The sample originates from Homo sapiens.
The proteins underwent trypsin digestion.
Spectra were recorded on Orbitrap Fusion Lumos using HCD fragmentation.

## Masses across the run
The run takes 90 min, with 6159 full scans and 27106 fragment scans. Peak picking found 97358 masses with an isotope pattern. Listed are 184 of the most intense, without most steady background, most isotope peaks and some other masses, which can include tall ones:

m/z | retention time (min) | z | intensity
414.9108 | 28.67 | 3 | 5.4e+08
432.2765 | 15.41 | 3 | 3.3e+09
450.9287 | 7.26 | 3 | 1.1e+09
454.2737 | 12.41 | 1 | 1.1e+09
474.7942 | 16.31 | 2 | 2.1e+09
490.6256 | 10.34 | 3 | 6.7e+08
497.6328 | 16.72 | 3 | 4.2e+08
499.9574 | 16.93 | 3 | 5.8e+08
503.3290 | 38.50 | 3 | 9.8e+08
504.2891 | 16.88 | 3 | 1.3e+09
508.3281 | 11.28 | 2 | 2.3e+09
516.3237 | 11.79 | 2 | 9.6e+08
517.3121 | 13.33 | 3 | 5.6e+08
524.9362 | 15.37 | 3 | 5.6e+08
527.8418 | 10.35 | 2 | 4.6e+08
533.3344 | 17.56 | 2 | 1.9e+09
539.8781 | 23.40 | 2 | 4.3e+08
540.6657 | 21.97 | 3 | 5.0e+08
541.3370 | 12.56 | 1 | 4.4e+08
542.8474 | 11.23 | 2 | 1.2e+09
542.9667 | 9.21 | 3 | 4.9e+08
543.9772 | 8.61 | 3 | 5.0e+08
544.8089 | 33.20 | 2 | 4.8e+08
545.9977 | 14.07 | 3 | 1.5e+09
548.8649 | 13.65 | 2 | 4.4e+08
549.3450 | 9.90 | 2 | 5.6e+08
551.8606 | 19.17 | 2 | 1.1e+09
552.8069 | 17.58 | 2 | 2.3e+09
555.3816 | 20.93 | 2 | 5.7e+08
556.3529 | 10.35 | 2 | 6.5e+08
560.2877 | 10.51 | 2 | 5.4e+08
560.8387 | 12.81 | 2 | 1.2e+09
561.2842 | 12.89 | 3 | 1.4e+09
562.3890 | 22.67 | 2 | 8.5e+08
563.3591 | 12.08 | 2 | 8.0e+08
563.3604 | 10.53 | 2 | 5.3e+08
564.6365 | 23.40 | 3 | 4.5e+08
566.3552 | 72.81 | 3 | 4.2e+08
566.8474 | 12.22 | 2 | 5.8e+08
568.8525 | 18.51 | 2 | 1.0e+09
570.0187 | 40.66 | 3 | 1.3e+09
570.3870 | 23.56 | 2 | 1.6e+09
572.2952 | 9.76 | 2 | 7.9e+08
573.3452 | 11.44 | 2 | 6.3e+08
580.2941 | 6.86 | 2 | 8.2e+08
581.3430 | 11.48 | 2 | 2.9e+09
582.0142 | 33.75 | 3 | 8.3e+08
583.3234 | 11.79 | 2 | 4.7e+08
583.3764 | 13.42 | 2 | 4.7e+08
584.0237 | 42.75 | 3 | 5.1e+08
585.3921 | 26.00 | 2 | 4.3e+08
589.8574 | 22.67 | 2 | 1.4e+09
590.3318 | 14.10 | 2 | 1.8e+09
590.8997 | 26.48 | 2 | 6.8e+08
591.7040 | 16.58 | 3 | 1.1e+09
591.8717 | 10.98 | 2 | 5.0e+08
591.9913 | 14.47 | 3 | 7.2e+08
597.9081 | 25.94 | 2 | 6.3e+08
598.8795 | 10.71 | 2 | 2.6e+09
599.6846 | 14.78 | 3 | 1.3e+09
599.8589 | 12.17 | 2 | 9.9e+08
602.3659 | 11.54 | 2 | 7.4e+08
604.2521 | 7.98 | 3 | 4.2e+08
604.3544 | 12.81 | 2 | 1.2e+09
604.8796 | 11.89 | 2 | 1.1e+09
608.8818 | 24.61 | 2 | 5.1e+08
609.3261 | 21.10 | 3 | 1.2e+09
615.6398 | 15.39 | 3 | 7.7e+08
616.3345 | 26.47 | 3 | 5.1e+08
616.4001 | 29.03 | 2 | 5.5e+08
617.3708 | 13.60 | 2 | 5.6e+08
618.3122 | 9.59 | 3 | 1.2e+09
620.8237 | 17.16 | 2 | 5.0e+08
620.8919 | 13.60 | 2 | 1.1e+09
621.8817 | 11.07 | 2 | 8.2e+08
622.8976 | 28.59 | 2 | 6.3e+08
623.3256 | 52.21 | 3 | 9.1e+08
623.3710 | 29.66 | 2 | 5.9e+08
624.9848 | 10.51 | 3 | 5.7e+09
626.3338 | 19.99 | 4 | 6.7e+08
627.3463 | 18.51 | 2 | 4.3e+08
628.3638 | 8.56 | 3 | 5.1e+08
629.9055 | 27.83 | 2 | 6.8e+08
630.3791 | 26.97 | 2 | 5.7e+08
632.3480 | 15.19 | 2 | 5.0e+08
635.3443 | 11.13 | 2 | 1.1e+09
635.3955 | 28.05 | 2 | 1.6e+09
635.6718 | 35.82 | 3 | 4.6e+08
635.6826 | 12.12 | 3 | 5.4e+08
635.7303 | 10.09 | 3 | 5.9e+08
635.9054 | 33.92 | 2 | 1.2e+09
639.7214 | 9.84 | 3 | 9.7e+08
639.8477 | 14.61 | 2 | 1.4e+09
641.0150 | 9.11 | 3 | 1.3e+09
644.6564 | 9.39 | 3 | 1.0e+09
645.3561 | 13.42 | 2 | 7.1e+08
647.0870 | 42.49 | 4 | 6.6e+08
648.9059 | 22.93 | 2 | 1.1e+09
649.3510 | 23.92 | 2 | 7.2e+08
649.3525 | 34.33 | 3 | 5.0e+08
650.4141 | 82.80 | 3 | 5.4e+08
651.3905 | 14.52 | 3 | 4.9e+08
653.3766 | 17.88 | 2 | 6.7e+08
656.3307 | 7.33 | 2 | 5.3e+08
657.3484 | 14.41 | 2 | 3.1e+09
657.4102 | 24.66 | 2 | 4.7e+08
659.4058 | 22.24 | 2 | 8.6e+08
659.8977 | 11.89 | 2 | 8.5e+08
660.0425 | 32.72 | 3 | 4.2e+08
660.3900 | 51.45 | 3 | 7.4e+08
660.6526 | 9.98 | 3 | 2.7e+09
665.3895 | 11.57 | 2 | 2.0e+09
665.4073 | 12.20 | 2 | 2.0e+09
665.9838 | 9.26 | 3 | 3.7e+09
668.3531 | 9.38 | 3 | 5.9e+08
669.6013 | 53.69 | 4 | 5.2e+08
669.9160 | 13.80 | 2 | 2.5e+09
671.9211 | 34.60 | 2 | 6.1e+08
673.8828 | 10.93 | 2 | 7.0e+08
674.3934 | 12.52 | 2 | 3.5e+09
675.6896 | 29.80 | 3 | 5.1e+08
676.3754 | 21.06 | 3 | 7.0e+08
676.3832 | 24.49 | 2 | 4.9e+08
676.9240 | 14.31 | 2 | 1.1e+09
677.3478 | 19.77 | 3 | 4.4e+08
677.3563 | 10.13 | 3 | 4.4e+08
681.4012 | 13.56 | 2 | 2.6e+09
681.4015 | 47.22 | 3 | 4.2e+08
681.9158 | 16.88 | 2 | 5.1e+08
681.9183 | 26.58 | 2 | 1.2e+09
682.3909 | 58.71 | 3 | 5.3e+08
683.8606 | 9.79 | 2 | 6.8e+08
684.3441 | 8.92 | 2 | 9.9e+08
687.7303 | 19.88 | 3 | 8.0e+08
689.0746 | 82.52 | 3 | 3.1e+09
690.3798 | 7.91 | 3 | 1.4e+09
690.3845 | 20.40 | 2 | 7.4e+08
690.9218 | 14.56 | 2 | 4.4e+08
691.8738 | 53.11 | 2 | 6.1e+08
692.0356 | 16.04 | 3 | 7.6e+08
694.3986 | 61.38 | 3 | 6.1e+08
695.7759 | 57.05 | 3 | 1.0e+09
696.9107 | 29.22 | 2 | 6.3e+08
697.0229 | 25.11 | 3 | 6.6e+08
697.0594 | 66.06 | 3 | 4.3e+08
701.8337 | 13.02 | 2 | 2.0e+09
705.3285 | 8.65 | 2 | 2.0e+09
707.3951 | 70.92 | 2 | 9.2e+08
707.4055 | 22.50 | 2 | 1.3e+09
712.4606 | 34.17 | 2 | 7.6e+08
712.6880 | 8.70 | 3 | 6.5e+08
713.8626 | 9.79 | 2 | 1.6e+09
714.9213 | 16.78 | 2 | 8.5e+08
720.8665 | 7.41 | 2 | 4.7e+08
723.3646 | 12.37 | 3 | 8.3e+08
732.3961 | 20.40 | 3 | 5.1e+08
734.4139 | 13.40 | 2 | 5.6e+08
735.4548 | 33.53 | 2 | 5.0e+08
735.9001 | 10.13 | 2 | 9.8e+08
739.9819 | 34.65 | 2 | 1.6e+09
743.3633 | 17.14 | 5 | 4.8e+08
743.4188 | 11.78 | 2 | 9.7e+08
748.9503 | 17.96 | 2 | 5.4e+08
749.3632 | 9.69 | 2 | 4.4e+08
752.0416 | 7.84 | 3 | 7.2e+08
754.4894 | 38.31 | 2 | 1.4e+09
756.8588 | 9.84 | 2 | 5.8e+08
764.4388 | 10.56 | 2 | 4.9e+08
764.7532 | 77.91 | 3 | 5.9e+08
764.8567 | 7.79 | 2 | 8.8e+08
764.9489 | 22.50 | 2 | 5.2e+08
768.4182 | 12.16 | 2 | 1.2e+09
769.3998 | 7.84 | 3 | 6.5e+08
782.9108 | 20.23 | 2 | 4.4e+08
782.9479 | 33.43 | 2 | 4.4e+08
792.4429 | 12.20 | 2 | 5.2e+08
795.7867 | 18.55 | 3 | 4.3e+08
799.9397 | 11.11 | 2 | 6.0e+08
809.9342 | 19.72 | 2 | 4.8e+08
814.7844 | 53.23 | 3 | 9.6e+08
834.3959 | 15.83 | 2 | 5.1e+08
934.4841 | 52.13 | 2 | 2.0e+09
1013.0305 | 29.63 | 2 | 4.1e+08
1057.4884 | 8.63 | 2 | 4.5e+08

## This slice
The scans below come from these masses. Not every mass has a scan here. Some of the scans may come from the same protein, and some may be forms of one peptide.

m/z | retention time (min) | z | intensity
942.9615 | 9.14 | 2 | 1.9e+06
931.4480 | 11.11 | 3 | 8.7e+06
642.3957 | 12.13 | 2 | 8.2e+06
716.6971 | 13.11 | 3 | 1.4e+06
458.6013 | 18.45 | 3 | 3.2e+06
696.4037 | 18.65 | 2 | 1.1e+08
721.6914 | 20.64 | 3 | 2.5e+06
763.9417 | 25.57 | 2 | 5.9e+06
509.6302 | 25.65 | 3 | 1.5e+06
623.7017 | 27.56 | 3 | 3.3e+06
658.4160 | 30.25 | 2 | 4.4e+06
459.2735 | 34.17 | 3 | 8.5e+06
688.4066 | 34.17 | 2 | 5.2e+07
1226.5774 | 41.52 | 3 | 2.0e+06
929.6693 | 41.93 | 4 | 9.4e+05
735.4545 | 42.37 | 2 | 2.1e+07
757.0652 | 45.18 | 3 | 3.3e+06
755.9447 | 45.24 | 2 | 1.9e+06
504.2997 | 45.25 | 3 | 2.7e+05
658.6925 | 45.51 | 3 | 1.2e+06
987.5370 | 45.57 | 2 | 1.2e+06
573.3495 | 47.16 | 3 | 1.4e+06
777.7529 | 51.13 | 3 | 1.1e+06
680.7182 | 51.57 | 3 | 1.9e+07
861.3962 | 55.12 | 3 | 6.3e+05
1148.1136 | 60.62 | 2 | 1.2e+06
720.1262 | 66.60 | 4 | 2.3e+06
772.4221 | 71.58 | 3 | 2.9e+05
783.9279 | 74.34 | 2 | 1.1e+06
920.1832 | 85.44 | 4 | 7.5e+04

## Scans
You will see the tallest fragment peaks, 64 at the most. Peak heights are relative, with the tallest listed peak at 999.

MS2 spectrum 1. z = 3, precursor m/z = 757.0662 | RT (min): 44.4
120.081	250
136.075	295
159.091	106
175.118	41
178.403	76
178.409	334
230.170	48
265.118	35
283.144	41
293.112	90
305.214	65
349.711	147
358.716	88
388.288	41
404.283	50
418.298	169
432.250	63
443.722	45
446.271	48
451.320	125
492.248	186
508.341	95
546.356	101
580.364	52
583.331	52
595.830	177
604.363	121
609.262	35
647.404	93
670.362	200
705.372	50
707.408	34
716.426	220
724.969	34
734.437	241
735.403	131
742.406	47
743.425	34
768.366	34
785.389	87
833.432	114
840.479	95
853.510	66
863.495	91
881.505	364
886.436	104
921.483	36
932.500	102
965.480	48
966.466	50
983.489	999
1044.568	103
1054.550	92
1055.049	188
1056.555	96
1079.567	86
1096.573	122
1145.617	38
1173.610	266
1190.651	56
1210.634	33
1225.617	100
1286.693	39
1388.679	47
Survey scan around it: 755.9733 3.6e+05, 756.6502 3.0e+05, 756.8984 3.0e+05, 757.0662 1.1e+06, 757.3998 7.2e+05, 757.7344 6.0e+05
Peak assignments: y1 +R 175.118; y4 +ASL 446.271; y5 +H 583.331; y6 +S 670.362; y7 +D 785.389; y8 +T 886.436; y8^2 443.722; y9 +P 983.489; y9^2 492.248; y10 +L 1096.573; y11 +E 1225.617; y12 +Y 1388.679; b1 +[TMTpro]-I 418.298; b2 +Q 546.356; b3 +T 647.404; b4 +S 734.437; b5 +F 881.505; b6 +Y 1044.568; b7 +E 1173.610; b8 +L 1286.693; y9-H2O 965.480; y9-NH3 966.466; b4-H2O 716.426; b5-H2O 863.495; a5 853.510; a7 1145.617; int(YE-CO) 265.118; int(YE) 293.112; int(PTDSHA) 609.262; immonium F 120.081; immonium Y 136.075; cleaved tag 305.214
Ranked matches:
- [TMTpro]-IQTSFYELPTDSHASLR - 99%

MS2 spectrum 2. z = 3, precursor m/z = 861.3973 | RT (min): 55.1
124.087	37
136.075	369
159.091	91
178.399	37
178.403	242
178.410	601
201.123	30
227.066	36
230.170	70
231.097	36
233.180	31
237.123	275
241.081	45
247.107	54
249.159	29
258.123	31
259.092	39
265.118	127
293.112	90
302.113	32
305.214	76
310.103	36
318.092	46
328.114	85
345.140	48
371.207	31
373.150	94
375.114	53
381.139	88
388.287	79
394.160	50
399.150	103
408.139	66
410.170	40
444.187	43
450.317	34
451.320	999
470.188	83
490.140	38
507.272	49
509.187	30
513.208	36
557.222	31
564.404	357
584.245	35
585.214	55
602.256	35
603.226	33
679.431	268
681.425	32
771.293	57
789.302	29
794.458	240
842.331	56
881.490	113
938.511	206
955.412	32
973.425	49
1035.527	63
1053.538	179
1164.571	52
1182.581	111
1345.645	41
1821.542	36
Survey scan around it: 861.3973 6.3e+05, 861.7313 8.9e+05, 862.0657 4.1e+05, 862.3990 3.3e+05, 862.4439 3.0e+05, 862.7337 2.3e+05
Peak assignments: y1 +K[TMTpro] 451.320; y2 +L 564.404; y3 +D 679.431; y4 +D 794.458; y5 +S 881.490; y6 +G 938.511; y7 +D 1053.538; y8 +E 1182.581; y9 +Y 1345.645; b2 +EE 259.092; b6 603.226; b7 +W 789.302; b9 +AL 973.425; y7-H2O 1035.527; y8-H2O 1164.571; b2-H2O 241.081; b3-H2O 328.114; b4-H2O 399.150; b5-H2O 470.188; b6-H2O 585.214; b7-H2O 771.293; b8-H2O 842.331; b9-H2O 955.412; a2 231.097; int(YT-CO) 237.123; int(YT-H2O) 247.107; int(WA) 258.123; int(YT) 265.118; int(YE) 293.112; int(DW) 302.113; int(SDD) 318.092; int(SAAD) 345.140; int(WAL) 371.207; int(ADW) 373.150; int(DGSD) 375.114; int(TYE) 394.160; int(YED) 408.139; int(AADW) 444.187; int(TYED) 509.187; int(YTYE) 557.222; immonium Y 136.075; immonium W 159.091; cleaved tag 305.214
Ranked matches:
- EESAADWALYTYEDGSDDLK[TMTpro] - 99%

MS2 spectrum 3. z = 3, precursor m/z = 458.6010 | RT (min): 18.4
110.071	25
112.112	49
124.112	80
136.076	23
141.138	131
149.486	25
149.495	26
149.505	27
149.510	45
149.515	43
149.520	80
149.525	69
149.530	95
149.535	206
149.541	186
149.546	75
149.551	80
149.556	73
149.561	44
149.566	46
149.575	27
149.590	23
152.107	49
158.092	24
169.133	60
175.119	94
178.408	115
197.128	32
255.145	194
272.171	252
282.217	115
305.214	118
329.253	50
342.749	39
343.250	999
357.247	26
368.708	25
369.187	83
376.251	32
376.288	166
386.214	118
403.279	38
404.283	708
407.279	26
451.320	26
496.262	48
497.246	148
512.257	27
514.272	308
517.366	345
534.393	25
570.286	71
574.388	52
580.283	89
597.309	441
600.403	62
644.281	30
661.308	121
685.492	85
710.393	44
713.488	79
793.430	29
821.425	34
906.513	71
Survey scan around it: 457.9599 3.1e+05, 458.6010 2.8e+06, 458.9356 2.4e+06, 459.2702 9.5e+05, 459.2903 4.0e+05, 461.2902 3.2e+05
Peak assignments: y1 +R 175.119; y2 +P 272.171; y3 +N 386.214; y4 +Q 514.272; y5 +M[Oxidation] 661.308; b1 +[TMTpro]-V 404.283; b2 +I 517.366; b3 +T[Dehydrated] 600.403; b4 +I 713.488; y1-NH3 158.092; y2-NH3 255.145; y3-NH3 369.187; y4-H2O 496.262; y4-NH3 497.246; y5-CH4SO 597.309; y5-NH3 644.281; y6-CH4SO 710.393; y7-CH4SO 793.430; y8-CH4SO 906.513; a1 376.288; a4 685.492; cleaved tag 305.214
Ranked matches:
- [TMTpro]-VIT[Dehydrated]IM[Oxidation]QNPR - 90%

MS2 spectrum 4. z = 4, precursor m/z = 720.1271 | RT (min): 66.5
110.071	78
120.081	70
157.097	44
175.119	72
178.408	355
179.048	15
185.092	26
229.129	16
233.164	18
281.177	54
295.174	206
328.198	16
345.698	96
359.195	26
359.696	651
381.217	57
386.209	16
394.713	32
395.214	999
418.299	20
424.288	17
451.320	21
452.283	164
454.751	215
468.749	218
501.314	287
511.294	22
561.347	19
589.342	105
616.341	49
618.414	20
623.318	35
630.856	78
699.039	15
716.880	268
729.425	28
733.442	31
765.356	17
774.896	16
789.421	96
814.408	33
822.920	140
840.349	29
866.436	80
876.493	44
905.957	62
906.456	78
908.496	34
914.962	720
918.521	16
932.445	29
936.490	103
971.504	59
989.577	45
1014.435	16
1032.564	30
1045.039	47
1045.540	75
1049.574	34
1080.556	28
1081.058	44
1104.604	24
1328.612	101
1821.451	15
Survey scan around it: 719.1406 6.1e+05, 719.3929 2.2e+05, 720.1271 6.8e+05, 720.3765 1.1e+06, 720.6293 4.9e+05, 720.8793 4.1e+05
Peak assignments: y1 +R 175.119; y5 501.314; y6 +D 616.341; y7 +I 729.425; y8 +F 876.493; y9 +I 989.577; y10 +D 1104.604; y11^2 +R 630.856; y13^2 +GD 716.880; y15^2 +PD 822.920; y16^2 +S 866.436; y17^2 +P 914.962; y18^2 +I 971.504; y19^2 +F 1045.039; y20^2 +A 1080.556; b1 +[TMTpro]-F 452.283; b2 +H 589.342; b2^2 295.174; b3^2 +E 359.696; b4 +A 789.421; b4^2 395.214; b5 +F 936.490; b5^2 468.749; b6 +I 1049.574; y2-NH3 229.129; y3-NH3 328.198; y15-NH3^2 814.408; y17-H2O^2 905.957; y17-NH3^2 906.456; b4-H2O^2 386.209; a1 424.288; a2 561.347; a5 908.496; int(GV) 157.097; int(PS) 185.092; immonium H 110.071; immonium F 120.081; y19^2 13C 1045.540; y20^2 13C 1081.058
Ranked matches:
- [TMTpro]-FHEAFIPSPDGDRDIFIDGVVAR - 99%

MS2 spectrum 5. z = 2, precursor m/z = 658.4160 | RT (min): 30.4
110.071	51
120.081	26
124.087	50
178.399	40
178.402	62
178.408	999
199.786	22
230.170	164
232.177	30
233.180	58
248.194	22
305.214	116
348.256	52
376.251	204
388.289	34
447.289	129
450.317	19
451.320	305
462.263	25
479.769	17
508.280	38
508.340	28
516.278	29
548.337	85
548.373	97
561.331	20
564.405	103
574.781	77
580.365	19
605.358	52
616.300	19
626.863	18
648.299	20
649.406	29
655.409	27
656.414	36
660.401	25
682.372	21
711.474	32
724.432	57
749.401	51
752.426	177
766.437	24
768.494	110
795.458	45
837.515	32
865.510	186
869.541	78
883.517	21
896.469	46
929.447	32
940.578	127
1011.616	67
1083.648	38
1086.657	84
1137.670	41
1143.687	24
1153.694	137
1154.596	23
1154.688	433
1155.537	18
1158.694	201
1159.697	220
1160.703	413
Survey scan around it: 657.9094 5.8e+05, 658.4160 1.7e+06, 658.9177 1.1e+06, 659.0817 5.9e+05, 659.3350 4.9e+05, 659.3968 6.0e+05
Peak assignments: y1 +K[TMTpro] 451.320; y2 +L 564.405; y3 +F 711.474; y4 +G 768.494; y5 +T 869.541; y6 +A 940.578; b1 +[TMTpro]-A 376.251; b2 +A 447.289; b3 +T 548.337; b4 +G 605.358; b5 +F 752.426; b6 +L 865.510; a1 348.256; a5 724.432; a6 837.515; precursor-H2O^2 649.406; immonium F 120.081; cleaved tag 305.214
Ranked matches:
- [TMTpro]-AATGFLK[TMTpro] - 99%

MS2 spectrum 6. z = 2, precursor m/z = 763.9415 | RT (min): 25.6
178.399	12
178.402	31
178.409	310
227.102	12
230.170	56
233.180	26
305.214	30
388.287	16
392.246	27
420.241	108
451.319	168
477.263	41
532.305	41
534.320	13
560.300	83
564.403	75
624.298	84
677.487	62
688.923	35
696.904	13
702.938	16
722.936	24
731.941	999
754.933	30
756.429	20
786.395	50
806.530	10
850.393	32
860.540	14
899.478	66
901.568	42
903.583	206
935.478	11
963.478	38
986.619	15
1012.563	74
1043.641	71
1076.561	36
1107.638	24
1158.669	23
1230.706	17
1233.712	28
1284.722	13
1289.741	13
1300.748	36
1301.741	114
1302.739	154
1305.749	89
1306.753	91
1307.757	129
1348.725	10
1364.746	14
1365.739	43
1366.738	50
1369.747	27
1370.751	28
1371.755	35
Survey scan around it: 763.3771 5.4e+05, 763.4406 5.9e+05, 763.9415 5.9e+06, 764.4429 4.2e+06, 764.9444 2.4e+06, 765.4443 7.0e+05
Peak assignments: y1 +K[TMTpro] 451.319; y2 +L 564.403; y3 +L 677.487; y4 +E 806.530; y5 +P 903.583; y7 +GM[Oxidation] 1107.638; b1 +[TMTpro]-D 420.241; b2 +G 477.263; b3 +M[Oxidation] 624.298; b5 +PE 850.393; b6 +L 963.478; b7 +L 1076.561; y6-CH4SO 986.619; y7-CH4SO 1043.641; b3-CH4SO 560.300; b5-CH4SO 786.395; b6-CH4SO 899.478; b7-CH4SO 1012.563; a1 392.246; a6 935.478; precursor-CH4SO^2 731.941; precursor-H2O^2 754.933; cleaved tag 305.214
Ranked matches:
- [TMTpro]-DGM[Oxidation]PELLK[TMTpro] - 99%

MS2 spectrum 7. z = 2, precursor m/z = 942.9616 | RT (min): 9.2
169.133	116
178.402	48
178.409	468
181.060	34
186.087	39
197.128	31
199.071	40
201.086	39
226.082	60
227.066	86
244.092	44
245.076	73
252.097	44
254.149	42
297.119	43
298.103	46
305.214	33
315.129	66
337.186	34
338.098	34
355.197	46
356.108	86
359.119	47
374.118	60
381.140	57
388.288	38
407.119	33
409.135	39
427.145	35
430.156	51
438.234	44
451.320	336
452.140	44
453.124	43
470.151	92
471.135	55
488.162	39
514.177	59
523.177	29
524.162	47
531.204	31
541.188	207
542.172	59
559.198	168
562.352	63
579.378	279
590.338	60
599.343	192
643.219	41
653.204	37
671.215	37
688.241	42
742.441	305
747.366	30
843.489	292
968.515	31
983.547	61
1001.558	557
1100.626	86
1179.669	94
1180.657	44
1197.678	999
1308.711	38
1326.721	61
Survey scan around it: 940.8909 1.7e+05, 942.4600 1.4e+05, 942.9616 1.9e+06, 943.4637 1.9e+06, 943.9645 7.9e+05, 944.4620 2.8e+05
Peak assignments: y1 +K[TMTpro] 451.320; y2 +Q 579.378; y3 +Y 742.441; y4 +T 843.489; y6 +GT 1001.558; y7 +V 1100.626; y8 +P 1197.678; y8^2 599.343; y9 +E 1326.721; b2 +ED 245.076; b3 +E 374.118; b4 +N 488.162; b5 +A 559.198; b6 +E 688.241; y2-NH3 562.352; y6-H2O 983.547; y8-H2O 1179.669; y8-NH3 1180.657; y8-H2O^2 590.338; y9-H2O 1308.711; b2-H2O 227.066; b3-H2O 356.108; b4-H2O 470.151; b4-NH3 471.135; b5-H2O 541.188; b5-NH3 542.172; b6-NH3 671.215; a5 531.204; int(PV-CO) 169.133; int(NA) 186.087; int(PV) 197.128; int(AE) 201.086; int(EN-H2O) 226.082; int(EN) 244.092; int(PVG) 254.149; int(ENA-H2O) 297.119; int(ENA) 315.129; int(PVGT) 355.197; int(DEN) 359.119; int(DENA) 430.156; cleaved tag 305.214
Ranked matches:
- EDENAEPVGTTYQK[TMTpro] - 99%

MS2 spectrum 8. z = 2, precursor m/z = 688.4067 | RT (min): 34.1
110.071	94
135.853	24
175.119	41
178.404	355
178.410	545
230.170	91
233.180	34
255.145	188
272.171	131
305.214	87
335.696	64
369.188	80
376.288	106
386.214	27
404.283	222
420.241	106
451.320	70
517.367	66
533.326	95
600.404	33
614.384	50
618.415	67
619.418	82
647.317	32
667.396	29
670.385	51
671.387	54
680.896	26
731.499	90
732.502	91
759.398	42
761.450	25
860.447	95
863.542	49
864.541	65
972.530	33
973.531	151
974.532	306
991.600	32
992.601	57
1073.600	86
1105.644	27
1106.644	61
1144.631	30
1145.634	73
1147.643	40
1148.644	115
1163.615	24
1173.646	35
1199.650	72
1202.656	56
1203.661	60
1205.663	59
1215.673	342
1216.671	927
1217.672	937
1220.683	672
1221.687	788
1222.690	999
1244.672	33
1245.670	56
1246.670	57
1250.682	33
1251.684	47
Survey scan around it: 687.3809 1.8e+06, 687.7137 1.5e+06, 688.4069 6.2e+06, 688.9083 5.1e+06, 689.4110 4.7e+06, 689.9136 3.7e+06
Compared with scan 3, this peptide measures about 2.02 Da heavier. Shared peaks include scan 3's b1, b2, y1, y2 and y3.
Peak assignments: y1 +R 175.119; y2 +P 272.171; y3 +N 386.214; y8 972.530; b1 +[TMTpro]-V 404.283; b2 +I 517.367; b3 +T 618.415; b4 +I 731.499; y2-NH3 255.145; y3-NH3 369.188; b3-H2O 600.404; a1 376.288; cleaved tag 305.214
Ranked matches:
- [TMTpro]-VITIMQNPR - 90%

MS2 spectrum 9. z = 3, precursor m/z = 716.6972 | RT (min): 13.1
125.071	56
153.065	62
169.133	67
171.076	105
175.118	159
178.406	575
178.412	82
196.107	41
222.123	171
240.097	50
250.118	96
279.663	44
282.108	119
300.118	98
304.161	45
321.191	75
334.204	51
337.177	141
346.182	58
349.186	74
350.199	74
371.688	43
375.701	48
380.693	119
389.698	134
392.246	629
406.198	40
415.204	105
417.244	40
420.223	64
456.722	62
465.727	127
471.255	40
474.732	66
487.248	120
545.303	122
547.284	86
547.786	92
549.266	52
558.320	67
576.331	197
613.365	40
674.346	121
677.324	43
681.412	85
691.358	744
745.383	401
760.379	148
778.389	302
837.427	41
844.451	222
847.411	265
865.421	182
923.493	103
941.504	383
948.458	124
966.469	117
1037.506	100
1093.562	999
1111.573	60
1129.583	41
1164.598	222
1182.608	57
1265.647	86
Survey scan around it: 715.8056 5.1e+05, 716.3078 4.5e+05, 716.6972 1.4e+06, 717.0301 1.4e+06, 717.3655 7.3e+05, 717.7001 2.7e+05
Peak assignments: no ion series assigned
Ranked matches: no peptide assigned

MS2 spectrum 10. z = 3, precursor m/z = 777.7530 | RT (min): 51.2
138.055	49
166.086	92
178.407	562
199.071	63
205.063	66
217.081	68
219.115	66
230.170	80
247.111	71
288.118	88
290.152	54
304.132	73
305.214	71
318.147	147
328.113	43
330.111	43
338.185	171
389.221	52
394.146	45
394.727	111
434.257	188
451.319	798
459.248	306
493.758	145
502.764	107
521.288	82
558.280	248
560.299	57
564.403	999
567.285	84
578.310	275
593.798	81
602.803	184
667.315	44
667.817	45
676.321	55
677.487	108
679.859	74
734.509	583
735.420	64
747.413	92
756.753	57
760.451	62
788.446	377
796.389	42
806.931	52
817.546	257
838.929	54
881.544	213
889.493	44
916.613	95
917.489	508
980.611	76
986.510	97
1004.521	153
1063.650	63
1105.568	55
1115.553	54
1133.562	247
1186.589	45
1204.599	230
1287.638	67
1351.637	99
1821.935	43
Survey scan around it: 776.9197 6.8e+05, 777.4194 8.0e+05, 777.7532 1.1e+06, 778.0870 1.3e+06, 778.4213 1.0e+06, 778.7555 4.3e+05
Peak assignments: y1 +K[TMTpro] 451.319; y2 +L 564.403; y3 +I 677.487; y4 +G 734.509; y5 +M[Oxidation] 881.544; y6 +V 980.611; b1 +[TMTpro]-E 434.257; b2 +S 521.288; b3 +G 578.310; b5 +PL 788.446; b6 +E 917.489; b7 +S 1004.521; b8 +E 1133.562; b9 +A 1204.599; b10 +M[Oxidation] 1351.637; y5-CH4SO 817.546; y6-CH4SO 916.613; y7-CH4SO 1063.650; b3-H2O 560.299; b7-H2O 986.510; b8-H2O 1115.553; b9-H2O 1186.589; b10-CH4SO 1287.638; a5 760.451; a6 889.493; a8 1105.568; int(ES-H2O) 199.071; int(M[Oxidation]G) 205.063; int(ES) 217.081; int(M[Oxidation]V-CO) 219.115; int(M[Oxidation]V) 247.111; int(SEA) 288.118; int(VM[Oxidation]G) 304.132; int(AM[Oxidation]V) 318.147; int(M[Oxidation]VM[Oxidation]) 394.146; cleaved tag 305.214
Ranked matches:
- [TMTpro]-ESGPLESEAM[Oxidation]VM[Oxidation]GILK[TMTpro] - 99%

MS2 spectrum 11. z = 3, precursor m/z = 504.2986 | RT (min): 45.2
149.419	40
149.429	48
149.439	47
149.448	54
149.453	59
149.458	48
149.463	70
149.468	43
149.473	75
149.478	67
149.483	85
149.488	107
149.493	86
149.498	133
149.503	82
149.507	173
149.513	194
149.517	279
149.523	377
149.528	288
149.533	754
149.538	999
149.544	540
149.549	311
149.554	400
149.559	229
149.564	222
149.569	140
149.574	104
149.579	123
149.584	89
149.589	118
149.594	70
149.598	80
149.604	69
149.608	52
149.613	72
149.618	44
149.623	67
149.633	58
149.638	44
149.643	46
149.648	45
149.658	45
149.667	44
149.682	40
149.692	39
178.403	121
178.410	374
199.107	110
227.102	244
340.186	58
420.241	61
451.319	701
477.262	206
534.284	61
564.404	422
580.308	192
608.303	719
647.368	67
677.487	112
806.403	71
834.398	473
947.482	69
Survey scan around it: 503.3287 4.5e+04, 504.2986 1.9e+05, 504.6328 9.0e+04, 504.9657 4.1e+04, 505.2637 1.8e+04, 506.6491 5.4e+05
Compared with scan 6, this peptide measures about 15.99 Da lighter. The peaks in common include that scan's b1, b2, y1, y2 and y3. Moved by the same mass: that scan's b3 to 608.303, b5 to 834.398, b6 to 947.482.
Peak assignments: y1 +K[TMTpro] 451.319; y2 +L 564.404; y3 +L 677.487; b1 +[TMTpro]-D 420.241; b2 +G 477.262; b3 +M 608.303; b5 +PE 834.398; b6 +L 947.482; a3 580.308; a5 806.403; int(PEL) 340.186
Ranked matches:
- [TMTpro]-DGMPELLK[TMTpro] - 99%

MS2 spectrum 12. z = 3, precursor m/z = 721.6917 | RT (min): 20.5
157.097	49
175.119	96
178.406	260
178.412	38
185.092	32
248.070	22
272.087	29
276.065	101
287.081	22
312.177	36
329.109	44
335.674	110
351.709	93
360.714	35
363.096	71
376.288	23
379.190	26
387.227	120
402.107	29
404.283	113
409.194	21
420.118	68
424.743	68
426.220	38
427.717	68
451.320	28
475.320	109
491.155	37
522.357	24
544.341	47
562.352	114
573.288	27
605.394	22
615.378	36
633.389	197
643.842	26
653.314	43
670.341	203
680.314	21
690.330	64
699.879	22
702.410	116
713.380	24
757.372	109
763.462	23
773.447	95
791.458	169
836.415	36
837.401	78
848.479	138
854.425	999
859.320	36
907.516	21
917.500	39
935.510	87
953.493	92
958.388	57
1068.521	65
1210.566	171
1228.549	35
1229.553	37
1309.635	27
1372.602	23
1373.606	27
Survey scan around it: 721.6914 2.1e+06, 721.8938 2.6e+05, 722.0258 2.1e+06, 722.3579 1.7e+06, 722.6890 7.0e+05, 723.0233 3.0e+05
Peak assignments: y1 +R 175.119; y2 +H 312.177; y3 +N 426.220; y4 +F 573.288; y5 +P 670.341; y5^2 335.674; y6 +S 757.372; y6^2 379.190; y7 +P 854.425; y7^2 427.717; y8 +V 953.493; y9 +D 1068.521; y10 +C[Carbamidomethyl] 1228.549; y12 +GS 1372.602; b1 +[TMTpro]-V 404.283; b2 +A 475.320; b3 +S 562.352; b4 +A 633.389; b6 +SA 791.458; b7 +G 848.479; b8 +S 935.510; b10 +C[Carbamidomethyl]D 1210.566; b11 +V 1309.635; y3-NH3 409.194; y5-NH3 653.314; y7-H2O 836.415; y7-NH3 837.401; b3-H2O 544.341; b4-H2O 615.378; b5-H2O 702.410; b6-H2O 773.447; b8-H2O 917.500; a1 376.288; a4 605.394; a6 763.462; a8 907.516; int(PS-CO) 157.097; int(PS) 185.092; int(SC[Carbamidomethyl]) 248.070; int(C[Carbamidomethyl]D) 276.065; int(SC[Carbamidomethyl]D) 363.096; int(GSC[Carbamidomethyl]D) 420.118; int(PSPFNH) 680.314; y10 13C 1229.553; y12 13C 1373.606
Ranked matches:
- [TMTpro]-VASASAGSC[Carbamidomethyl]DVPSPFNHR - 99%

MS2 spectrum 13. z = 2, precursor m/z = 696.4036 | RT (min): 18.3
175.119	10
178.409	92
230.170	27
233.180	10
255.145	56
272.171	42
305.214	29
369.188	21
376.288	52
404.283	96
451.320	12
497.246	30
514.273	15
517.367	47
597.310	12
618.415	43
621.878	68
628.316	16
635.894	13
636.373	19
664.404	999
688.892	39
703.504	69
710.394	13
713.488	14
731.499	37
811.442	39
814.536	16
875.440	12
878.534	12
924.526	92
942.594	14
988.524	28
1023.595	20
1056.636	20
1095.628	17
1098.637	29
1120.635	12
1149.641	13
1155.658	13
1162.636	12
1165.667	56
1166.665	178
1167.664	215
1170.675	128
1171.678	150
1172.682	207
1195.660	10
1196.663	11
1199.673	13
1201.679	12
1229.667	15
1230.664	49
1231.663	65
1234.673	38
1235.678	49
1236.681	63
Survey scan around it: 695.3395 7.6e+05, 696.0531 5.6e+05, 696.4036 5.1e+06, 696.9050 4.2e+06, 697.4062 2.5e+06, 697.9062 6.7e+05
Compared with scan 8, this peptide measures about 15.99 Da heavier. Recurring here: that scan's b1, b2, b3, b4, y1 and y2. Shifted by that mass: that scan's y8 to 988.524.
Peak assignments: y1 +R 175.119; y2 +P 272.171; y4 +QN 514.273; y7 +TIM[Oxidation] 875.440; y8 +I 988.524; b1 +[TMTpro]-V 404.283; b2 +I 517.367; b3 +T 618.415; b4 +I 731.499; b5 +M[Oxidation] 878.534; b7 +QN 1120.635; y2-NH3 255.145; y3-NH3 369.188; y4-NH3 497.246; y5-CH4SO 597.310; y6-CH4SO 710.394; y7-CH4SO 811.442; y8-CH4SO 924.526; b4-H2O 713.488; b5-CH4SO 814.536; b6-CH4SO 942.594; b7-CH4SO 1056.636; b8-H2O 1199.673; a1 376.288; a4 703.504; precursor-CH4SO^2 664.404; cleaved tag 305.214
Ranked matches:
- [TMTpro]-VITIM[Oxidation]QNPR - 99%

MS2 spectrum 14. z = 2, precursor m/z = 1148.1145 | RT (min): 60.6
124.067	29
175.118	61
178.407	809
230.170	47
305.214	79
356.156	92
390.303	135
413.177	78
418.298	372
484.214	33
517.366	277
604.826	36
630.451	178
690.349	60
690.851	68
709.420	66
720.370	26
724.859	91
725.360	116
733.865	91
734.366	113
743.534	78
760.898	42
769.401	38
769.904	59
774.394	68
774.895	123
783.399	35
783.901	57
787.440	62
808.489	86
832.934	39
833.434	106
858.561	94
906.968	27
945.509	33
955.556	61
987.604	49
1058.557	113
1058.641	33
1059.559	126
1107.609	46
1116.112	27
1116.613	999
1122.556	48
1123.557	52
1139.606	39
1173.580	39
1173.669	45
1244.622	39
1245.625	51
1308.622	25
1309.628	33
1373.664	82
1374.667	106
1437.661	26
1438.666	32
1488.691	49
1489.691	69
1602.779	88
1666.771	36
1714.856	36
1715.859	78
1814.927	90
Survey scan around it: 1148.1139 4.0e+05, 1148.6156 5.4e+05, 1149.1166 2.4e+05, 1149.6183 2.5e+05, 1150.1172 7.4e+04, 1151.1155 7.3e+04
Peak assignments: y1 +R 175.118; y8 787.440; y11 +SM[Oxidation]T 1122.556; y13 +AD 1308.622; y14 +E 1437.661; b1 +[TMTpro]-I 418.298; b2 +V 517.366; b3 +I 630.451; b4 +L 743.534; b5 +D 858.561; b6 +E 987.604; b7 +A 1058.641; b8 +D 1173.669; y11-CH4SO 1058.557; y12-CH4SO 1173.580; y13-CH4SO 1244.622; y14-CH4SO 1373.664; y15-CH4SO 1488.691; y17-CH4SO 1714.856; a1 390.303; precursor-CH4SO^2 1116.112; precursor-NH3^2 1139.606; cleaved tag 305.214; y11-CH4SO 13C 1059.559; y11 13C 1123.557; y13-CH4SO 13C 1245.625; y13 13C 1309.628; y14-CH4SO 13C 1374.667; y14 13C 1438.666; y15-CH4SO 13C 1489.691
Ranked matches:
- [TMTpro]-IVILDEADSM[Oxidation]TSAAQAALR - 99%

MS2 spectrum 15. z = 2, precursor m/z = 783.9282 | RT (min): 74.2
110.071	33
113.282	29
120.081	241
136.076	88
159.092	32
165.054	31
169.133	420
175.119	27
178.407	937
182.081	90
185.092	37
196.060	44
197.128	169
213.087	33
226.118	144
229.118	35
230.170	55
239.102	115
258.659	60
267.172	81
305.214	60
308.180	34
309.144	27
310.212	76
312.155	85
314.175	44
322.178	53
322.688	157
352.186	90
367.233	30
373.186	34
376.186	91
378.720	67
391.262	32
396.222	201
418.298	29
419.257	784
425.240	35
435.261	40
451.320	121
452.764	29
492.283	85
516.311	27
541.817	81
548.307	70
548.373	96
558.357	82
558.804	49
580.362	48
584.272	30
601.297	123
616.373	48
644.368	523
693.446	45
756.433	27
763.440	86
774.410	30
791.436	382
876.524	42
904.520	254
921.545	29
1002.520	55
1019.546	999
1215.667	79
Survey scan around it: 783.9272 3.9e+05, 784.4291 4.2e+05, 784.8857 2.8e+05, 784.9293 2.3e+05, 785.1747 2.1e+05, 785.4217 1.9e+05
Peak assignments: y1 +Y 182.081; y2 +G 239.102; y3 +L 352.186; y5 +PV 548.307; b1 +[TMTpro]-N 419.257; b2 +P 516.311; b3 +Q 644.368; b4 +F 791.436; b5 +L 904.520; b6 +D 1019.546; b8 +PV 1215.667; b4-NH3 774.410; b6-NH3 1002.520; a1 391.262; a3 616.373; a4 763.440; a5 876.524; int(PV-CO) 169.133; int(DP-CO) 185.092; int(PV) 197.128; int(DP) 213.087; int(PQ) 226.118; int(LD) 229.118; int(PVL) 310.212; int(DPV) 312.155; int(PVLG) 367.233; int(PQF) 373.186; int(FLD) 376.186; int(LDPV) 425.240; int(PQFLD) 601.297; immonium F 120.081; immonium Y 136.076; cleaved tag 305.214
Ranked matches:
- [TMTpro]-NPQFLDPVLGY - 99%

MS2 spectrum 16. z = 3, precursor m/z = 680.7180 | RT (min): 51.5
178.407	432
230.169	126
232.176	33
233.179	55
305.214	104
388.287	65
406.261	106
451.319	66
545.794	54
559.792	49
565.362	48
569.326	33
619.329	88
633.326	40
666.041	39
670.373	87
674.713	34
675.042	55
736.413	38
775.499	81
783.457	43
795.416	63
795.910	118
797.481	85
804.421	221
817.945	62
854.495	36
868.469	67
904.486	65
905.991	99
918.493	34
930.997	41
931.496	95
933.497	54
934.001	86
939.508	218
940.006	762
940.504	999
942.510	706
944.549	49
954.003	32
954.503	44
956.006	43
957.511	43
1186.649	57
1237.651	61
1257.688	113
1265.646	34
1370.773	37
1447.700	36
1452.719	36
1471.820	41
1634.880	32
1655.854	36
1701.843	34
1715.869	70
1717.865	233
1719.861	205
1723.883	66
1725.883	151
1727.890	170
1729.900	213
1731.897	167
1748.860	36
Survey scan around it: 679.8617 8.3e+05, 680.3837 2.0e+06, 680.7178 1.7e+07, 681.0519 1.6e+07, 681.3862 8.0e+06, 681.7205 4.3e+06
Peak assignments: no ion series assigned
Ranked matches: none found

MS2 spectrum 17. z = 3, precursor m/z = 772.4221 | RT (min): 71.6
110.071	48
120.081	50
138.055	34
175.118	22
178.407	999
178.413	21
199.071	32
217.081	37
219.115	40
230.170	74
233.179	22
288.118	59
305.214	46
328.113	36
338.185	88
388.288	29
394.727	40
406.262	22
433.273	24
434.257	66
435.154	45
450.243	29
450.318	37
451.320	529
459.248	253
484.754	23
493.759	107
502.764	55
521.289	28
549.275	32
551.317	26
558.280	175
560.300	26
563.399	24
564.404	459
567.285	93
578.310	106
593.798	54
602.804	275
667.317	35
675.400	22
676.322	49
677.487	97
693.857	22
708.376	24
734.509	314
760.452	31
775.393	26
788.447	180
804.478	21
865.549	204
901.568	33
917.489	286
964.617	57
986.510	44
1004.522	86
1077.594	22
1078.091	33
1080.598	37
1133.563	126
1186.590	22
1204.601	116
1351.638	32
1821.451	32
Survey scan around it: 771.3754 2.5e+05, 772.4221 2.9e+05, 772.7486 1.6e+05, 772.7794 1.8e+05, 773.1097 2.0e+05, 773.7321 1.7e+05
Relative to scan 10, the neutral mass is about 15.99 Da lighter. Recurring here: scan 10's b7, b8, b9, b10, y1, y2, y3 and y4. Moved by the same mass: that scan's y5 to 865.549, y6 to 964.617.
Peak assignments: y1 +K[TMTpro] 451.320; y2 +L 564.404; y3 +I 677.487; y4 +G 734.509; y5 +M 865.549; y5^2 433.273; y6 +V 964.617; b1 +[TMTpro]-E 434.257; b2 +S 521.289; b3 +G 578.310; b5 +PL 788.447; b6 +E 917.489; b7 +S 1004.522; b8 +E 1133.563; b9 +A 1204.601; b10 +M[Oxidation] 1351.638; b3-H2O 560.300; b7-H2O 986.510; b9-H2O 1186.590; a1 406.262; a5 760.452; int(ES-H2O) 199.071; int(ES) 217.081; int(SEA) 288.118; int(SEAM[Oxidation]) 435.154; cleaved tag 305.214
Ranked matches:
- [TMTpro]-ESGPLESEAM[Oxidation]VMGILK[TMTpro] - 99%

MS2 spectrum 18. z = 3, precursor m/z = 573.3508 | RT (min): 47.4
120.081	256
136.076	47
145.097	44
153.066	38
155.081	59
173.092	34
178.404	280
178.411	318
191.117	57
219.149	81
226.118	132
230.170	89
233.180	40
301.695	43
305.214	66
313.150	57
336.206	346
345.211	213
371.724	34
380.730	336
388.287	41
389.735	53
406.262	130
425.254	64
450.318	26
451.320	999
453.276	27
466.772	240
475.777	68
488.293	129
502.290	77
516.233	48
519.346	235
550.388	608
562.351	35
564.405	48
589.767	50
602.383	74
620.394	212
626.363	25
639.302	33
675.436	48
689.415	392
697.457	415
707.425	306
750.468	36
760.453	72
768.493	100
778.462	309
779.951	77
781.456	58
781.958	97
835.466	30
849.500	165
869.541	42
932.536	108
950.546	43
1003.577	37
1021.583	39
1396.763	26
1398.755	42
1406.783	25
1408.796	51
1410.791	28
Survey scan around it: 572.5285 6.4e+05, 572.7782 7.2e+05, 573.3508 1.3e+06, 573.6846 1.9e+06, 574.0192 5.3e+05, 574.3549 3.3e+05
Peak assignments: y1 +K[TMTpro] 451.320; y2 +V 550.388; y3 +F 697.457; y4 +A 768.493; y5 +T 869.541; b1 +[TMTpro]-T 406.262; b2 +I 519.346; b3 +T 620.394; b4 +S 707.425; b5 +A 778.462; b6 +A 849.500; b7 +T 950.546; b8 +A 1021.583; b3-H2O 602.383; b4-H2O 689.415; b5-H2O 760.453; b7-H2O 932.536; b8-H2O 1003.577; a5 750.468; int(AT-CO) 145.097; int(AT-H2O) 155.081; int(AT) 173.092; immonium F 120.081; cleaved tag 305.214
Ranked matches:
- [TMTpro]-TITSAATAFVK[TMTpro] - 99%

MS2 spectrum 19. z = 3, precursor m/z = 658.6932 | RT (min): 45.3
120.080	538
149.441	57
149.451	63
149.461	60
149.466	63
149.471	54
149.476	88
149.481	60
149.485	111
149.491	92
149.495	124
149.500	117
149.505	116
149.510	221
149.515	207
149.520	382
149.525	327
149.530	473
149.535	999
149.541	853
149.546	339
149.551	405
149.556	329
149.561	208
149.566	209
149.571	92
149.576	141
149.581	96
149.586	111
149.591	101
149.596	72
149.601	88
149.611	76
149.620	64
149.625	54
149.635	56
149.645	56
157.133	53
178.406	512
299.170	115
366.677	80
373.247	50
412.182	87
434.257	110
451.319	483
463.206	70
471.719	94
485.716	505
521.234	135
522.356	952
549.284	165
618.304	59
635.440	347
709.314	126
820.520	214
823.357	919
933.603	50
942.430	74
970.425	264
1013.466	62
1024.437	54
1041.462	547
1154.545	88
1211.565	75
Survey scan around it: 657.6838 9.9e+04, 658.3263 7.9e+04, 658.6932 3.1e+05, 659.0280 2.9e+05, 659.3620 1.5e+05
Peak assignments: y1 +K[TMTpro] 451.319; y2 +A 522.356; y3 +L 635.440; y5 +GQ 820.520; y6 +L 933.603; b1 +[TMTpro]-E 434.257; b2 +D 549.284; b3 +C[Carbamidomethyl] 709.314; b4 +N 823.357; b5 +F 970.425; b6 +A 1041.462; b7 +L 1154.545; b8 +G 1211.565; b6-NH3 1024.437; a5 942.430; a6 1013.466; int(LGQ) 299.170; immonium F 120.080
Ranked matches:
- [TMTpro]-EDC[Carbamidomethyl]NFALGQLAK[TMTpro] - 99%

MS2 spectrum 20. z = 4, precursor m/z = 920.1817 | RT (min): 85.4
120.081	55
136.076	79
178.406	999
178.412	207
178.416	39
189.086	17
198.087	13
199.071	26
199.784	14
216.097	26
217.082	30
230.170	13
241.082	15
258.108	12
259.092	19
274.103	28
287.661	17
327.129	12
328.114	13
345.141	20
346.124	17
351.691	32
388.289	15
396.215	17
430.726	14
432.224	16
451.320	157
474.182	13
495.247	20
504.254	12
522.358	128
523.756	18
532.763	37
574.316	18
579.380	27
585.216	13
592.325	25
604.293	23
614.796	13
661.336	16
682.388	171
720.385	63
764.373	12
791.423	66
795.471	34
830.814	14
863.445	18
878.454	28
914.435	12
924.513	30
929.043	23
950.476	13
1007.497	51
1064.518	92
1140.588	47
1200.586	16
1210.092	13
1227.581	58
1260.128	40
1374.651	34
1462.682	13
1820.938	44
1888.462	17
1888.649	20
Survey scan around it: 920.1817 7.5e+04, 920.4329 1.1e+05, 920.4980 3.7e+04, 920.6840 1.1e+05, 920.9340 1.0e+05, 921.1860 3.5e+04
Peak assignments: y1 +K[TMTpro] 451.320; y2 +A 522.358; y3 +C[Carbamidomethyl] 682.388; y4 +L 795.471; y5 +E 924.513; y7 +SE 1140.588; b3 +[TMTpro]-EGT 592.325; b4 +Q 720.385; b5 +A 791.423; b6 +S 878.454; b7 +E 1007.497; b8 +G 1064.518; b9 +Y 1227.581; b10 +F 1374.651; y9-H2O^2 661.336; b3-H2O 574.316; int(SEG) 274.103; int(SQE-H2O) 327.129; int(SEE-H2O) 328.114; int(SQE) 345.141; int(SEE) 346.124; int(SQEE) 474.182; immonium F 120.081; immonium Y 136.076
Ranked matches:
- [TMTpro]-EGTQASEGYFSQSQEEEFAQSEELC[Carbamidomethyl]AK[TMTpro] - 99%

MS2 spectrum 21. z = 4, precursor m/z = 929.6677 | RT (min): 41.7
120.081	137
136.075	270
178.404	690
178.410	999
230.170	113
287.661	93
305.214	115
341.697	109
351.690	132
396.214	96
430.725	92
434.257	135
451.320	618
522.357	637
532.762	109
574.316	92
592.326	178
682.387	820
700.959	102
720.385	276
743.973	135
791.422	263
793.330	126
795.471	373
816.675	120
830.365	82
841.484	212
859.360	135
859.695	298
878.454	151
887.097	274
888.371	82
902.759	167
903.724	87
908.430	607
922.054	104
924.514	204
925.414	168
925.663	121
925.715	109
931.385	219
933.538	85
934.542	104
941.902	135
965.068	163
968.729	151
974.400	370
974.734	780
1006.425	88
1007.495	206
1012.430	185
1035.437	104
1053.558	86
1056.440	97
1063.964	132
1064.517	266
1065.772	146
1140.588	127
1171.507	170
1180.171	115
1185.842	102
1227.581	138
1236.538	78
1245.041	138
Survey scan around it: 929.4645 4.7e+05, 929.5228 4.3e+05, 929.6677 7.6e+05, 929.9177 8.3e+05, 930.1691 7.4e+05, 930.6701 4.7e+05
Relative to scan 20, the neutral mass is about 37.94 Da heavier. Recurring here: that scan's b8, b9, y1, y2, y3, y4, y5 and y7.
Peak assignments: y1 +K[TMTpro] 451.320; y2 +A 522.357; y3 +C[Carbamidomethyl] 682.387; y3^2 341.697; y4 +L 795.471; y5 +E 924.514; y6 +E 1053.558; y7 +S 1140.588; y15^2 1063.964; y17^2 +SQ 1171.507; y18^2 +F 1245.041; b1 +[TMTpro]-E 434.257; b3 +GT 592.326; b4 +Q 720.385; b5 +A 791.422; b6 +S 878.454; b7 +E 1007.495; b8 +G 1064.517; b9 +Y 1227.581; y18-NH3^2 1236.538; b3-H2O 574.316; precursor-NH3^4 925.414; immonium F 120.081; immonium Y 136.075; cleaved tag 305.214; precursor-NH3^4 13C 925.663
Ranked matches:
- [TMTpro]-EGTQASEGYFSQSQEEEFAQSEELC[Carbamidomethyl]AK[TMTpro] and a calcium ion in place of two protons (+37.947 Da), position not fixed by the fragments - 90%

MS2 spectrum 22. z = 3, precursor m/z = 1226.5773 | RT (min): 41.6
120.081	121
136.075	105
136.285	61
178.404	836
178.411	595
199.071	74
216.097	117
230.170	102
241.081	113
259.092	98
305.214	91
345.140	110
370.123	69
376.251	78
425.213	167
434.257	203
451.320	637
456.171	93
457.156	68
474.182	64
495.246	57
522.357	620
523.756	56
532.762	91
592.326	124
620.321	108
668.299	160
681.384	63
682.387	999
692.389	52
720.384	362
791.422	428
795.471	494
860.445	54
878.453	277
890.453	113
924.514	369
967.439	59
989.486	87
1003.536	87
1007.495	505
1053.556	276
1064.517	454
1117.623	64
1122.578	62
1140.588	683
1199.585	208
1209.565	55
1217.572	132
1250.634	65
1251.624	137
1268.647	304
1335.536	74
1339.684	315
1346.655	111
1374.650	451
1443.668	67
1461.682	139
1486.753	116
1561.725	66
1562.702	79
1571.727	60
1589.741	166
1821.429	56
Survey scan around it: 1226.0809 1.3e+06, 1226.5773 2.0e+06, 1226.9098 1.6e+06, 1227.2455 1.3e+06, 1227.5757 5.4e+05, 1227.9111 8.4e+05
Same neutral mass as scan 20, at another charge, but 44 min earlier. Recurring here: scan 20's b8, b10, y1, y2, y3, y4, y5 and y7.
Peak assignments: y1 +K[TMTpro] 451.320; y2 +A 522.357; y3 +C[Carbamidomethyl] 682.387; y4 +L 795.471; y5 +E 924.514; y6 +E 1053.556; y7 +S 1140.588; y8 +Q 1268.647; y9 +A 1339.684; y10 +F 1486.753; b1 +[TMTpro]-E 434.257; b3 +GT 592.326; b4 +Q 720.384; b5 +A 791.422; b6 +S 878.453; b7 +E 1007.495; b8 +G 1064.517; b10 +YF 1374.650; b11 +S 1461.682; b12 +Q 1589.741; y7-H2O 1122.578; y8-H2O 1250.634; y8-NH3 1251.624; b6-H2O 860.445; b7-H2O 989.486; b9-H2O 1209.565; b11-H2O 1443.668; b12-H2O 1571.727; a4 692.389; a10 1346.655; int(SQ) 216.097; int(EE-H2O) 241.081; int(EE) 259.092; int(SQE) 345.140; int(SQEE) 474.182; immonium F 120.081; immonium Y 136.075; cleaved tag 305.214
Ranked matches:
- [TMTpro]-EGTQASEGYFSQSQEEEFAQSEELC[Carbamidomethyl]AK[TMTpro] - 99%

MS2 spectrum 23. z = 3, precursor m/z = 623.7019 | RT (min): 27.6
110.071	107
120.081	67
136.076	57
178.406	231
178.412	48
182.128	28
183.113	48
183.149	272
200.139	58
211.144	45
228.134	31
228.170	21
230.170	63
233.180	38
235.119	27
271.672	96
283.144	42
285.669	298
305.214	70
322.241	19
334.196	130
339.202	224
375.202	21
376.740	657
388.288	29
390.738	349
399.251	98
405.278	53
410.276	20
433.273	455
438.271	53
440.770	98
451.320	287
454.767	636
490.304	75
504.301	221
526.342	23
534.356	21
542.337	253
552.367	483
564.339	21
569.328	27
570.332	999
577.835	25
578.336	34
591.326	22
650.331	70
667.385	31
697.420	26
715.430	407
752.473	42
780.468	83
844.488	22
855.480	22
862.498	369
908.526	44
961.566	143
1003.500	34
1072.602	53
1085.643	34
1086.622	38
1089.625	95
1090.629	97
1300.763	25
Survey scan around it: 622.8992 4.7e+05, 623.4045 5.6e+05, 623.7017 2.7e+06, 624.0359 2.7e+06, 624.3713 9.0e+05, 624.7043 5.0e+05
Peak assignments: y1 +K[TMTpro] 451.320; y2 +T 552.367; y3 +Y 715.430; y4 +F 862.498; y5 +V 961.566; y6 +Q 1089.625; b1 +[TMTpro]-Q 433.273; b2 +H 570.332; b2^2 285.669; b3 +P 667.385; b3^2 334.196; b4 +I 780.468; b4^2 390.738; b5 +Q 908.526; b5^2 454.767; b6^2 +V 504.301; b7^2 +F 577.835; y2-H2O 534.356; y3-H2O 697.420; y4-H2O 844.488; y6-NH3 1072.602; a1 405.278; a2 542.337; a4 752.473; int(PI-CO) 183.149; int(QV-CO) 200.139; int(PI) 211.144; int(QV) 228.134; int(HP) 235.119; int(PIQ) 339.202; int(QVF) 375.202; int(PIQV) 438.271; immonium H 110.071; immonium F 120.081; immonium Y 136.076; cleaved tag 305.214; b7^2 13C 578.336; y6 13C 1090.629
Ranked matches:
- [TMTpro]-QHPIQVFYTK[TMTpro] - 99%

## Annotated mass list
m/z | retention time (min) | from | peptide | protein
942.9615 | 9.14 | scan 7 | EDENAEPVGTTYQK[TMTpro] | DBN1
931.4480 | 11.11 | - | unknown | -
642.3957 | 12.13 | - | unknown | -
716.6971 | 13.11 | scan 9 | unknown | -
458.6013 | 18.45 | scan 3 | [TMTpro]-VIT[Dehydrated]IM[Oxidation]QNPR | RPS18
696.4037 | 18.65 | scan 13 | [TMTpro]-VITIM[Oxidation]QNPR | RPS18
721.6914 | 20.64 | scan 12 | [TMTpro]-VASASAGSC[Carbamidomethyl]DVPSPFNHR | DBN1
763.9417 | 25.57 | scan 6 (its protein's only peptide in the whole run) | [TMTpro]-DGM[Oxidation]PELLK[TMTpro] | APTX (rests on one peptide)
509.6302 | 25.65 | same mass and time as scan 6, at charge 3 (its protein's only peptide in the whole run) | [TMTpro]-DGM[Oxidation]PELLK[TMTpro] | APTX (rests on one peptide)
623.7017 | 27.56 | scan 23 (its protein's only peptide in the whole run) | [TMTpro]-QHPIQVFYTK[TMTpro] | DHX33 (rests on one peptide)
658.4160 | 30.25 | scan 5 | [TMTpro]-AATGFLK[TMTpro] | DIS3L2
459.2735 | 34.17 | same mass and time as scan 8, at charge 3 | [TMTpro]-VITIMQNPR | RPS18
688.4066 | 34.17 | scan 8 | [TMTpro]-VITIMQNPR | RPS18
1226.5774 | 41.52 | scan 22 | [TMTpro]-EGTQASEGYFSQSQEEEFAQSEELC[Carbamidomethyl]AK[TMTpro] | DBN1
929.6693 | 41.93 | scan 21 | [TMTpro]-EGTQASEGYFSQSQEEEFAQSEELC[Carbamidomethyl]AK[TMTpro] and a calcium ion in place of two protons (+37.947 Da), position not fixed by the fragments | DBN1
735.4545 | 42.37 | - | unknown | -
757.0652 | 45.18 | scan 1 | [TMTpro]-IQTSFYELPTDSHASLR | TNPO3
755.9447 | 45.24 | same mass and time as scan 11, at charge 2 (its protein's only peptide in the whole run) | [TMTpro]-DGMPELLK[TMTpro] | APTX (rests on one peptide)
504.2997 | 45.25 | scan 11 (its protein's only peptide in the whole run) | [TMTpro]-DGMPELLK[TMTpro] | APTX (rests on one peptide)
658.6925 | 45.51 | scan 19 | [TMTpro]-EDC[Carbamidomethyl]NFALGQLAK[TMTpro] | DIS3L2
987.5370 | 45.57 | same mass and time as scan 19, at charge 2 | [TMTpro]-EDC[Carbamidomethyl]NFALGQLAK[TMTpro] | DIS3L2
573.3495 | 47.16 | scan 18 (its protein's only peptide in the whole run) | [TMTpro]-TITSAATAFVK[TMTpro] | ICE1 (rests on one peptide)
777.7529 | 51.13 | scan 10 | [TMTpro]-ESGPLESEAM[Oxidation]VM[Oxidation]GILK[TMTpro] | DIS3L2
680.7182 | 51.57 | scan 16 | unknown | -
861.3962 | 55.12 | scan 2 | EESAADWALYTYEDGSDDLK[TMTpro] | DBN1
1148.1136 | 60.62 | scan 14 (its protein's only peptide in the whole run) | [TMTpro]-IVILDEADSM[Oxidation]TSAAQAALR | RFC4 (rests on one peptide)
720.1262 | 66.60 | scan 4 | [TMTpro]-FHEAFIPSPDGDRDIFIDGVVAR | DIS3L2
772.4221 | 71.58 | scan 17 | [TMTpro]-ESGPLESEAM[Oxidation]VMGILK[TMTpro] | DIS3L2
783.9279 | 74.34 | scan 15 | [TMTpro]-NPQFLDPVLGY | TNPO3
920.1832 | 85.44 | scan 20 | [TMTpro]-EGTQASEGYFSQSQEEEFAQSEELC[Carbamidomethyl]AK[TMTpro] | DBN1

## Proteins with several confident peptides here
- Scans 1 and 15: 2 peptides of Transportin-3 (TNPO3, Q9Y5L0). These scans cover residues 71-87 and 495-505 of its 923 residues.
- Scans 2, 7, 12, 20, 21 and 22: 4 peptides of Drebrin (DBN1, Q16643). These scans cover residues 23-42, 152-165, 300-317 and 589-615 of its 649 residues.
- Scans 4, 5, 10, 17 and 19: 4 peptides of DIS3-like exonuclease 2 (DIS3L2, Q8IYB7). These scans cover residues 80-102, 246-252, 310-321 and 764-779 of its 885 residues.